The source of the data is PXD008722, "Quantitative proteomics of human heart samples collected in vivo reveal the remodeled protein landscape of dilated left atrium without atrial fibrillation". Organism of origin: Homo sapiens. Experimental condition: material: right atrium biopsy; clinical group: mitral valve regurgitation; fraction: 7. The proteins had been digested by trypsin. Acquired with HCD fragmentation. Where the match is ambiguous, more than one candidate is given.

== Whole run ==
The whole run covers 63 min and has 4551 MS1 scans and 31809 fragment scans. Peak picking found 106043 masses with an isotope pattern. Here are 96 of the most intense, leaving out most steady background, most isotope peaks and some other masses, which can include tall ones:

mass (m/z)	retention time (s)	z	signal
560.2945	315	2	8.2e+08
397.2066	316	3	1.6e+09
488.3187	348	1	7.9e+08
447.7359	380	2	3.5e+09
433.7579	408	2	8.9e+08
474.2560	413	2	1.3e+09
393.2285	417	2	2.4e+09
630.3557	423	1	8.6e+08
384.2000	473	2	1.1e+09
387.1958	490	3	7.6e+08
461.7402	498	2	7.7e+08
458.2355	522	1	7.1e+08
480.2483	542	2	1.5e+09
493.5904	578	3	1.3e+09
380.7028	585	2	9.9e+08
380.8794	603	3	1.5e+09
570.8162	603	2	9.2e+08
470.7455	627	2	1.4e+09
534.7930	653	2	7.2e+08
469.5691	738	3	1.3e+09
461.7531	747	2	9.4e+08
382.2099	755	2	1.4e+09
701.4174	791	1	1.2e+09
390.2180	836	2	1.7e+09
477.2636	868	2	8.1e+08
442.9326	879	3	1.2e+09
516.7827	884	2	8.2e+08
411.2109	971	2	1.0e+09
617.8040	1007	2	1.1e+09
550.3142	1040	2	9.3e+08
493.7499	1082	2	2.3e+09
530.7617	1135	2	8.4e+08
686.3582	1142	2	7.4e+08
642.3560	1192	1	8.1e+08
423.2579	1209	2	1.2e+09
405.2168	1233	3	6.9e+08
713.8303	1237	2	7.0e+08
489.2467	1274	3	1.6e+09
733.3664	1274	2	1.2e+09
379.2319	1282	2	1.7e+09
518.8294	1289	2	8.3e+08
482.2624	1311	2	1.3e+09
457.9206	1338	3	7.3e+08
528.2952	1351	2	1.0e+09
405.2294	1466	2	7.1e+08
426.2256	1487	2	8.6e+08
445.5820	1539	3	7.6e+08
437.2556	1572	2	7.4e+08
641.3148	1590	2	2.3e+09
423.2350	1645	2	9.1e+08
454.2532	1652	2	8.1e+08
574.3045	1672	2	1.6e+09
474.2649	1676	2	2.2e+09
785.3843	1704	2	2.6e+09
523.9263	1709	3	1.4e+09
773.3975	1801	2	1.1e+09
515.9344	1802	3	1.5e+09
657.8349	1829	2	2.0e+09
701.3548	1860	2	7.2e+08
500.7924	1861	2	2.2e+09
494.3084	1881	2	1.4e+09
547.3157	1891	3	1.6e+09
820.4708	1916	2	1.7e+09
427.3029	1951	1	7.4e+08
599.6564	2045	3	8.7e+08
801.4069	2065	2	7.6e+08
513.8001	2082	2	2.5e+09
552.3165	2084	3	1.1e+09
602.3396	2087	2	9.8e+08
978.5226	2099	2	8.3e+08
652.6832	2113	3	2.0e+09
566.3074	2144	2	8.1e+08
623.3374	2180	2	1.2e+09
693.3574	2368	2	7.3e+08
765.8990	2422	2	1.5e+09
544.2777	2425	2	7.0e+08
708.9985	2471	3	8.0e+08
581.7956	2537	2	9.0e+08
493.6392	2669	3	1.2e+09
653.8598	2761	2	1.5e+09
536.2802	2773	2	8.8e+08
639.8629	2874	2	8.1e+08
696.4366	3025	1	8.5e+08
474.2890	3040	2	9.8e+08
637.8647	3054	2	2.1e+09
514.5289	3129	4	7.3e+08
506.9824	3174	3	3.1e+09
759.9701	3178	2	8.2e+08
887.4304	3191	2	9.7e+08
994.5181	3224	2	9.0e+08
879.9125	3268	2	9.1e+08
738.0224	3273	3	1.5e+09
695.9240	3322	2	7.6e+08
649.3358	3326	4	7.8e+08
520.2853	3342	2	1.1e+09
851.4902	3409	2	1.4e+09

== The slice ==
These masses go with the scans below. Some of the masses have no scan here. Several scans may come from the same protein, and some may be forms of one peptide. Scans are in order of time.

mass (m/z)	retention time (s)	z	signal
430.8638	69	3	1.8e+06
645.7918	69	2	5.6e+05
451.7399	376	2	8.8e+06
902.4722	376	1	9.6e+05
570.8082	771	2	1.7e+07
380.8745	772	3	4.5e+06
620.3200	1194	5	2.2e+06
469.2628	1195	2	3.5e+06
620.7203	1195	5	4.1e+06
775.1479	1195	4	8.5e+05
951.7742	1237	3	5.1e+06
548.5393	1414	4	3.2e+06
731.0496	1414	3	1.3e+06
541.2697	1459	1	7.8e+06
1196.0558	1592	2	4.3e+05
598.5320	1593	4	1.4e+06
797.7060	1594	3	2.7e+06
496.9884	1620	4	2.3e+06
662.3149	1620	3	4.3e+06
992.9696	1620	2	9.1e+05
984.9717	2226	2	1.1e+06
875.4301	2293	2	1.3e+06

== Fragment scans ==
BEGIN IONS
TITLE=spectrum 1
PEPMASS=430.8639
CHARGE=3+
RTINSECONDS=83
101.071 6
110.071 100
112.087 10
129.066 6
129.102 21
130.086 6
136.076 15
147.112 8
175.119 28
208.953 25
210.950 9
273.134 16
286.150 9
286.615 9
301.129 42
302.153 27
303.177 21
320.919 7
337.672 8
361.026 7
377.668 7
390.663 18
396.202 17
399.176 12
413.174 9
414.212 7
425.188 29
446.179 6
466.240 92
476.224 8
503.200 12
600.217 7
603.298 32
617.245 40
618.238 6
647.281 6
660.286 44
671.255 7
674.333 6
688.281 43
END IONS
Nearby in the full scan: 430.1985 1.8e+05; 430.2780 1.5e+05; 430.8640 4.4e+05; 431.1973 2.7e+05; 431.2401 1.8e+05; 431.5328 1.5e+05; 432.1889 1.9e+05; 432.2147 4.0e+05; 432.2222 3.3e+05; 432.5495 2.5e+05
Best candidate: REC[Carbamidomethyl]GNAHYQR (prob. 0.99)
Protein: Peptidyl-prolyl cis-trans isomerase FKBP8 (FKBP8, Q14318)
Fragment assignments: y1 (175.119), y2 (303.177), y3 (466.240), y4 (603.298), y4 2+ (302.153), y5 (674.333), y5 2+ (337.672), b2 (286.150), b3 (446.179), b4 (503.200), b5 (617.245), b6 (688.281), b7 2+ (413.174), b5-NH3 (600.217), b6-NH3 (671.255), a6 (660.286), prec-NH3 3+ (425.188), internal HY-CO (273.134), internal HY (301.129), Q immonium (101.071), H immonium (110.071), R-NH3 immonium (112.087), Y immonium (136.076)

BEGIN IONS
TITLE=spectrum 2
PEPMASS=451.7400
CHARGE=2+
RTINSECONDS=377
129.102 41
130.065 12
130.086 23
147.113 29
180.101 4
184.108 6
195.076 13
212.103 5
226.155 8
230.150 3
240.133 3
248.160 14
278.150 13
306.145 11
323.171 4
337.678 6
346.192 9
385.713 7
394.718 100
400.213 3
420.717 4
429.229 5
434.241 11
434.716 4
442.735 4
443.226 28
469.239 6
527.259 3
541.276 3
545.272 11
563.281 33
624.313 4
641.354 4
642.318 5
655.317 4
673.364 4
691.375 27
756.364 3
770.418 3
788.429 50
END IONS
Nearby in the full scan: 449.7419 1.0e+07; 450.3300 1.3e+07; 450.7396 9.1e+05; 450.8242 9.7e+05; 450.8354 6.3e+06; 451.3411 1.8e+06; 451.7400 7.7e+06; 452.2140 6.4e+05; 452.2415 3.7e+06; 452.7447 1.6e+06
Best candidate: NPKEWTK (prob. 0.99)
Protein: Glycogen phosphorylase, brain form (PYGB, P11216)
Fragment assignments: y1 (147.113), y2 (248.160), y3 (434.241), y4 (563.281), y5 (691.375), y5 2+ (346.192), y6 (788.429), y6 2+ (394.718), b2 (212.103), b4 (469.239), b5 (655.317), b6 (756.364), y1-H2O (129.102), y1-NH3 (130.086), y2-H2O (230.150), y4-H2O (545.272), y5-H2O (673.364), y5-NH3 2+ (337.678), y6-H2O (770.418), y6-H2O 2+ (385.713), b2-NH3 (195.076), b3-NH3 (323.171), a2 (184.108), prec-H2O 2+ (442.735), prec-NH3 2+ (443.226), internal PK (226.155), internal PKEW (541.276)

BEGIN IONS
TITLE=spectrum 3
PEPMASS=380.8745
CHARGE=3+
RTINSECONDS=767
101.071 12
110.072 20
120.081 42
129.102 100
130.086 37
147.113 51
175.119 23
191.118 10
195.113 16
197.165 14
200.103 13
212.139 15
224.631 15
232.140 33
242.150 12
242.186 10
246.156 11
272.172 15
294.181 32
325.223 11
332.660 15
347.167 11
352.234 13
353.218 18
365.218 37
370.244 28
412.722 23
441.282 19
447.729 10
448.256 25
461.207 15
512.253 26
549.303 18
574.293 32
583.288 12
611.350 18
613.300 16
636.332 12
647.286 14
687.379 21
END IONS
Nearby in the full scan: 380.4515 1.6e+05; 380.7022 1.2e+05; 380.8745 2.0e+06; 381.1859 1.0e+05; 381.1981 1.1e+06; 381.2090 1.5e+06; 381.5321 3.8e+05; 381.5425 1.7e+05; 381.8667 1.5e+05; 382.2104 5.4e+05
Best candidate: KIQASTM[Oxidation]AFK (prob. 0.99)
Protein: Transgelin-2 (TAGLN2, P37802)
Fragment assignments: y1 (147.113), y2 (294.181), y3 (365.218), y4 (512.253), y5 (613.300), b2 (242.186), b3 (370.244), b4 (441.282), y1-H2O (129.102), y1-NH3 (130.086), y4-CH4SO (448.256), y5-CH4SO (549.303), y6-CH4SO (636.332), b3-H2O (352.234), b3-NH3 (353.218), b4-H2O 2+ (212.139), b6-H2O (611.350), internal QA (200.103), internal IQ (242.150), Q immonium (101.071), F immonium (120.081)

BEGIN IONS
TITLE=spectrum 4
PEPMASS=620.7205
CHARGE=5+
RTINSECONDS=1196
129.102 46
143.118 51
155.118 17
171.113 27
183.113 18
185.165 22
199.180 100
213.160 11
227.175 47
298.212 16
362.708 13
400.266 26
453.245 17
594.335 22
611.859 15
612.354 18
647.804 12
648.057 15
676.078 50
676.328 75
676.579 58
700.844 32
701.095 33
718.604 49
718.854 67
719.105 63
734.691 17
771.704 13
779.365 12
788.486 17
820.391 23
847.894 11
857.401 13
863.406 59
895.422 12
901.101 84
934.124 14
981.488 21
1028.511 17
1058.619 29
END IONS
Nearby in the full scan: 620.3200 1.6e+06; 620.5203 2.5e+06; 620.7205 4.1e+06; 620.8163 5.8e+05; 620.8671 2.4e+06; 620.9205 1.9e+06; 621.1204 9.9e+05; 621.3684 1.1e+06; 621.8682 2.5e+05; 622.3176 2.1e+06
Best candidate: LLAVIEEQHKEIHQQRQEDEEDKPR at M+2 (prob. 0.90)
Protein: Solute carrier family 38 member 10 (SLC38A10, Q9HBR0)
Fragment assignments: y3 (400.266), y12 2+ (779.365), y13 2+ (847.894), y17 3+ (734.691), y19 3+ (820.391), y20 3+ (863.406), y21 3+ (901.101), y22 3+ (934.124), b2 (227.175), b3 (298.212), y14-H2O 2+ (895.422), a2 (199.180)

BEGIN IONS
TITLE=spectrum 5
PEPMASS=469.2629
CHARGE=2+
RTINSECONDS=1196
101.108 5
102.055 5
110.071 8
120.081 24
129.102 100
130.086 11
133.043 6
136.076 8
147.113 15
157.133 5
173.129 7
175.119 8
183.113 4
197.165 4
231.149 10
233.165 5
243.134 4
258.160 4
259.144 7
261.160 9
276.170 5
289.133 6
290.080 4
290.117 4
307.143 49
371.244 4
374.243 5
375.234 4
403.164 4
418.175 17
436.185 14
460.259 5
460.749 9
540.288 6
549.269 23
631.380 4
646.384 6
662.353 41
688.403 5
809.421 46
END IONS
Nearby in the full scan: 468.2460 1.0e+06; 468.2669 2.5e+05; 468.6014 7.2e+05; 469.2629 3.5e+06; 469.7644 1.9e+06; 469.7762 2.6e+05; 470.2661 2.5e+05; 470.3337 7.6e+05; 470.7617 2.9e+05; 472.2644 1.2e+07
Best candidate: KFLLEC[Carbamidomethyl]K (prob. 0.99)
Protein: Eukaryotic translation initiation factor 4E-binding protein 3 (EIF4EBP3, O60516)
Fragment assignments: y1 (147.113), y2 (307.143), y3 (436.185), y4 (549.269), y5 (662.353), y6 (809.421), b2 (276.170), b5 (631.380), y1-H2O (129.102), y1-NH3 (130.086), y2-H2O (289.133), y2-NH3 (290.117), y3-H2O (418.175), b2-H2O (258.160), b2-NH3 (259.144), b3-H2O (371.244), a1 (101.108), prec-H2O 2+ (460.259), prec-NH3 2+ (460.749), internal FL-CO (233.165), internal LE (243.134), internal FL (261.160), internal EC[Carbamidomethyl] (290.080), internal FLL (374.243), internal LEC[Carbamidomethyl] (403.164), E immonium (102.055), F immonium (120.081), C(cam) immonium (133.043)

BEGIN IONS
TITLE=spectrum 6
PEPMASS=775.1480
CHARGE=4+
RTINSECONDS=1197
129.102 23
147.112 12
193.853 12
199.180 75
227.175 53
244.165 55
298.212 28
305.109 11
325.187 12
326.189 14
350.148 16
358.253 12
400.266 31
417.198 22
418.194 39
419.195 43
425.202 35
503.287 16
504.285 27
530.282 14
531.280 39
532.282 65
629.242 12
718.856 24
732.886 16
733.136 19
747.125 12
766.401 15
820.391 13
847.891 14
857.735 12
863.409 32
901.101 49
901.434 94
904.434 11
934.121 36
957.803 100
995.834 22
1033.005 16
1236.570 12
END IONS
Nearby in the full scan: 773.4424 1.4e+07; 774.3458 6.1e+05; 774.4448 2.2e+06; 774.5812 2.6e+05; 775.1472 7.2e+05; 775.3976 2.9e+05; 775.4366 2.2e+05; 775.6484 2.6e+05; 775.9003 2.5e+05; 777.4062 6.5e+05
Best candidate: LLAVIEEQHKEIHQQRQEDEEDKPR (prob. 0.90)
Protein: Solute carrier family 38 member 10 (SLC38A10, Q9HBR0)
Fragment assignments: y3 (400.266), y13 2+ (847.891), y14 2+ (904.434), y16 2+ (1033.005), y19 3+ (820.391), y20 3+ (863.409), y21 3+ (901.101), y22 3+ (934.121), y23 3+ (957.803), b2 (227.175), b3 (298.212), a2 (199.180), y21 3+ isotope (901.434)

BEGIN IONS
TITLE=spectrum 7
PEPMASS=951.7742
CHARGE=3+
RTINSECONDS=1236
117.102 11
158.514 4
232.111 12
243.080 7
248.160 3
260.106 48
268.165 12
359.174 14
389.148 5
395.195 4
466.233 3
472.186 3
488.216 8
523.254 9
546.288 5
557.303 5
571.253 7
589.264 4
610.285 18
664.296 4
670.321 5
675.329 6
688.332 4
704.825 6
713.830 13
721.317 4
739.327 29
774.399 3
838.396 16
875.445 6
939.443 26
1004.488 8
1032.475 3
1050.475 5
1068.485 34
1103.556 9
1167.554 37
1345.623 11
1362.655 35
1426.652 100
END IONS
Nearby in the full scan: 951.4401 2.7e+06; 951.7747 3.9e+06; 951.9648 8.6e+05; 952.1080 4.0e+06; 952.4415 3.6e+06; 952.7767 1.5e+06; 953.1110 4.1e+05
Best candidate: M[Oxidation]MTKKPGMFFNPEESELDLTYGNR at M+2 (prob. 0.25) / MMTKKPGM[Oxidation]FFNPEESELDLTYGNR at M+2 (prob. 0.10) / MM[Oxidation]TKKPGMFFNPEESELDLTYGNR at M+2 (prob. 0.10) / MMTKKP[Oxidation]GMFFNPEESELDLTYGNR at M+2 (prob. 0.10)
Too few site-determining ions to place the modification firmly.
Protein: Glucose-6-phosphate 1-dehydrogenase (G6PD, P11413), if the peptide is right
Fragment assignments (best match): y5 (610.285), y7 (838.396), y10 (1167.554), b9 (1068.485), b12 (1426.652), b12 2+ (713.830), b9-CH4SO (1004.488), b9-H2O (1050.475), b12-CH4SO (1362.655), b12-H2O 2+ (704.825)

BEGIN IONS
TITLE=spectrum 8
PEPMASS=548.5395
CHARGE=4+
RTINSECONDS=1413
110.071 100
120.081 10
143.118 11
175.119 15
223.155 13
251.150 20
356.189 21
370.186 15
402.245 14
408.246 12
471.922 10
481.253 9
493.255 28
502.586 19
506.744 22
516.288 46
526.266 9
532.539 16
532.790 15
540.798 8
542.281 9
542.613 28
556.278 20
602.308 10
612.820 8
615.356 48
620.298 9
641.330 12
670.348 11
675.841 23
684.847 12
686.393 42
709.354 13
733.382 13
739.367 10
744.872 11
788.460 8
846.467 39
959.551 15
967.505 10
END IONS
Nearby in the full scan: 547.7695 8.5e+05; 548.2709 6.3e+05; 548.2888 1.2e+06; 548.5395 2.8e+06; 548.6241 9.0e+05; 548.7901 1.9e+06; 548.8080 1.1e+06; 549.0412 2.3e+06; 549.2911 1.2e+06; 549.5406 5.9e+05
Best candidate: RINM[Oxidation]AHLC[Carbamidomethyl]VIGSHAVNGVAR (prob. 0.99)
Protein: Glycogen phosphorylase, brain form (PYGB, P11216)
Fragment assignments: y1 (175.119), y4 (402.245), y5 (516.288), y6 (615.356), y7 (686.393), y10 (967.505), y11 2+ (540.798), y13 2+ (670.348), b5 (602.308), b6 (739.367), b6 2+ (370.186), b8 2+ (506.744), b9 2+ (556.278), b10 2+ (612.820), b11 2+ (641.330), b12 2+ (684.847), b13 3+ (502.586), b14 3+ (526.266), b12-H2O 2+ (675.841), prec-CH4SO 4+ (532.539), internal HL-CO (223.155), internal HL (251.150), H immonium (110.071), prec-CH4SO 4+ isotope (532.790)

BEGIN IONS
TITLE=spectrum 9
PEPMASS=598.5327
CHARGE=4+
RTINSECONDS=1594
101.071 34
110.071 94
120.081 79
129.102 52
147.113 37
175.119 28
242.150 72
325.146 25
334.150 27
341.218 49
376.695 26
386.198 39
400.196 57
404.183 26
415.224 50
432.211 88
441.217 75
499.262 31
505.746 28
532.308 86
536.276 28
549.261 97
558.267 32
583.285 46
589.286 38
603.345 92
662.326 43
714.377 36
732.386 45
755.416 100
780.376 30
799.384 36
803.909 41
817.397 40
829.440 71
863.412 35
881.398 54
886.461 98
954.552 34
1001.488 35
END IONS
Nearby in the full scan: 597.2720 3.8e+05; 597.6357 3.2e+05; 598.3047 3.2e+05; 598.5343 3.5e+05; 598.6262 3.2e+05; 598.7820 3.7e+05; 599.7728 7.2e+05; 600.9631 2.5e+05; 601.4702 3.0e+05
Best candidate: HFHGTSLTFSM[Oxidation]QDGPEAGQTVK (prob. 0.99)
Protein: Bis(5'-adenosyl)-triphosphatase (FHIT, P49789)
Fragment assignments: y1 (147.113), y5 (532.308), y6 (603.345), y7 (732.386), y8 (829.440), y8 2+ (415.224), y9 (886.461), y10 (1001.488), b6 2+ (334.150), b7 (780.376), b8 2+ (441.217), b10 2+ (558.267), y1-H2O (129.102), y7-H2O (714.377), b3-H2O (404.183), b6-H2O 2+ (325.146), b8-H2O (863.412), b8-H2O 2+ (432.211), b9-H2O 2+ (505.746), b10-H2O 2+ (549.261), Q immonium (101.071), H immonium (110.071), F immonium (120.081)

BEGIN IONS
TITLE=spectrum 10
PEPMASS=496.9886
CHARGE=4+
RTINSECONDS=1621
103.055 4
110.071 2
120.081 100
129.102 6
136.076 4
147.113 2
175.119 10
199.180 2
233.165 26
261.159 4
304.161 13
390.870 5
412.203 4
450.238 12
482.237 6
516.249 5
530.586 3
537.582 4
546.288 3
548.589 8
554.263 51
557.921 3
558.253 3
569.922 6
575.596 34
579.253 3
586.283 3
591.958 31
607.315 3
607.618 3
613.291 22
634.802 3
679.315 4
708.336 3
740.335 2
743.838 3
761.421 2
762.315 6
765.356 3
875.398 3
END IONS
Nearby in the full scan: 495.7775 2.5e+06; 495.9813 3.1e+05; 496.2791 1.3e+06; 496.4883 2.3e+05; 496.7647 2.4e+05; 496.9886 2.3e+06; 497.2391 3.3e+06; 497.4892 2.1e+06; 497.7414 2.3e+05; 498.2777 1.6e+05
Best candidate: FLNNFDRDM[Oxidation]NRLEER (prob. 0.99)
Protein: 1,4-alpha-glucan-branching enzyme (GBE1, Q04446)
Fragment assignments: y1 (175.119), y2 (304.161), y4 (546.288), y7 2+ (482.237), y9 3+ (412.203), y12 3+ (537.582), y13 3+ (575.596), y14 3+ (613.291), b2 (261.159), y7-CH4SO 2+ (450.238), y11-NH3 2+ (740.335), a2 (233.165), F immonium (120.081)

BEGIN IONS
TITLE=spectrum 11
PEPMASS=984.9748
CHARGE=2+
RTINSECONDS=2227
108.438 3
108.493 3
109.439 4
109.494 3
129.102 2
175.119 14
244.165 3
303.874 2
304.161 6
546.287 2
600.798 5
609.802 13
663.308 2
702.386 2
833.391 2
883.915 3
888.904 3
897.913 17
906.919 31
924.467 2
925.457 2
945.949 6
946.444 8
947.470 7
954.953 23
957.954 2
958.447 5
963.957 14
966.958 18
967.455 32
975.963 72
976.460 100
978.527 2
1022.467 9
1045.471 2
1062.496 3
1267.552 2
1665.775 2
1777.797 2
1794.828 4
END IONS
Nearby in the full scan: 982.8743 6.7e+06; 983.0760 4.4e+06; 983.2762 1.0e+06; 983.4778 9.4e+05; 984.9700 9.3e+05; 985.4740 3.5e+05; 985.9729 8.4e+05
Compared with scan 10, this peptide measures about 15.99 Da lighter. Recurring here: scan 10's y1, y2 and y4.
Best candidate: FLNNFDRDMNRLEER (prob. 0.99)
Protein: 1,4-alpha-glucan-branching enzyme (GBE1, Q04446)
Fragment assignments: y1 (175.119), y2 (304.161), y4 (546.287), y5 (702.386), y7 (947.470), y8 (1062.496), y9 2+ (609.802), b8 (1022.467), b10 (1267.552), b13 (1665.775), b13 2+ (833.391), b14 (1794.828), b14 2+ (897.913), y8-NH3 (1045.471), y9-H2O 2+ (600.798), b14-NH3 (1777.797), b14-H2O 2+ (888.904), prec-H2O 2+ (975.963), prec-NH3 2+ (976.460)

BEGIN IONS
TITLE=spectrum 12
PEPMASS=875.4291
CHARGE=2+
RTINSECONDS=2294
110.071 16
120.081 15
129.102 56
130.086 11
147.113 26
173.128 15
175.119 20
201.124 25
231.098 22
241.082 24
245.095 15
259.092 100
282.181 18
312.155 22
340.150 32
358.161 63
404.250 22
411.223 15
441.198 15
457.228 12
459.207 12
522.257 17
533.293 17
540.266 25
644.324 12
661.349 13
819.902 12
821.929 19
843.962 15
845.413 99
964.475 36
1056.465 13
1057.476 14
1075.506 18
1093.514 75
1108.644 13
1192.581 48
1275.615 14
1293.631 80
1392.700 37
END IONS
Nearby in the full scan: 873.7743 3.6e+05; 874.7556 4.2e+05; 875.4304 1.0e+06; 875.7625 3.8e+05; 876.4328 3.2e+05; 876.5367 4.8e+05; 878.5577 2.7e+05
Best candidate: EEVVTVETW[Oxidation]QEGSLK (prob. 0.75)
Protein: Glutathione S-transferase P (GSTP1, P09211), if the peptide is right
Fragment assignments: y1 (147.113), y4 (404.250), y5 (533.293), y6 (661.349), y8 (964.475), y9 (1093.514), y10 (1192.581), y11 (1293.631), y12 (1392.700), b2 (259.092), b3 (358.161), b4 (457.228), y1-H2O (129.102), y1-NH3 (130.086), y6-NH3 (644.324), y7-H2O (845.413), y9-H2O (1075.506), y11-H2O (1275.615), b2-H2O (241.082), b3-H2O (340.150), b5-H2O (540.266), a2 (231.098), internal VT-CO (173.128), internal VT (201.124)

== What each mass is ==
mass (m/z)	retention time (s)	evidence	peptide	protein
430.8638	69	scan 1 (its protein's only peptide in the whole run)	REC[Carbamidomethyl]GNAHYQR	FKBP8 (rests on one peptide)
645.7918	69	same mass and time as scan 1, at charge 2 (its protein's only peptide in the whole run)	REC[Carbamidomethyl]GNAHYQR	FKBP8 (rests on one peptide)
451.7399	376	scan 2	NPKEWTK	PYGB
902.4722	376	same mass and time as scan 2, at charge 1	NPKEWTK	PYGB
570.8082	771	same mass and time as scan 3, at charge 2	KIQASTM[Oxidation]AFK	TAGLN2
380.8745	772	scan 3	KIQASTM[Oxidation]AFK	TAGLN2
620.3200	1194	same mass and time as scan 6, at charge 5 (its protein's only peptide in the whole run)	LLAVIEEQHKEIHQQRQEDEEDKPR	SLC38A10 (rests on one peptide)
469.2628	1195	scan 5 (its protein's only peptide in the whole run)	KFLLEC[Carbamidomethyl]K	EIF4EBP3 (rests on one peptide)
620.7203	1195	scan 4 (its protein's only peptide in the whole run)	LLAVIEEQHKEIHQQRQEDEEDKPR at M+2	SLC38A10 (rests on one peptide)
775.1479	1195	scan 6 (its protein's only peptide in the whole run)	LLAVIEEQHKEIHQQRQEDEEDKPR	SLC38A10 (rests on one peptide)
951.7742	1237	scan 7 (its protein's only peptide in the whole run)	M[Oxidation]MTKKPGMFFNPEESELDLTYGNR at M+2 (only a guess)	G6PD, if the peptide is right (rests on one peptide)
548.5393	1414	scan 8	RINM[Oxidation]AHLC[Carbamidomethyl]VIGSHAVNGVAR	PYGB
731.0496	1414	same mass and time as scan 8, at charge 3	RINM[Oxidation]AHLC[Carbamidomethyl]VIGSHAVNGVAR	PYGB
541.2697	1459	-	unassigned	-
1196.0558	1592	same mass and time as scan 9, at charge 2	HFHGTSLTFSM[Oxidation]QDGPEAGQTVK	FHIT
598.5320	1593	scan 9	HFHGTSLTFSM[Oxidation]QDGPEAGQTVK	FHIT
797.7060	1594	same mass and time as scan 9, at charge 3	HFHGTSLTFSM[Oxidation]QDGPEAGQTVK	FHIT
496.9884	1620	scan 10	FLNNFDRDM[Oxidation]NRLEER	GBE1
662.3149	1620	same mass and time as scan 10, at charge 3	FLNNFDRDM[Oxidation]NRLEER	GBE1
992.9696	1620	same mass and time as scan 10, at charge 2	FLNNFDRDM[Oxidation]NRLEER	GBE1
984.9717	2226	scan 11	FLNNFDRDMNRLEER	GBE1
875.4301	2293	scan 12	EEVVTVETW[Oxidation]QEGSLK (uncertain)	GSTP1, if the peptide is right

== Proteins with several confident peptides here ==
- Scans 2 and 8: 2 peptides of Glycogen phosphorylase, brain form (PYGB, P11216). These scans cover residues 439-458 and 794-800 of its 843 residues.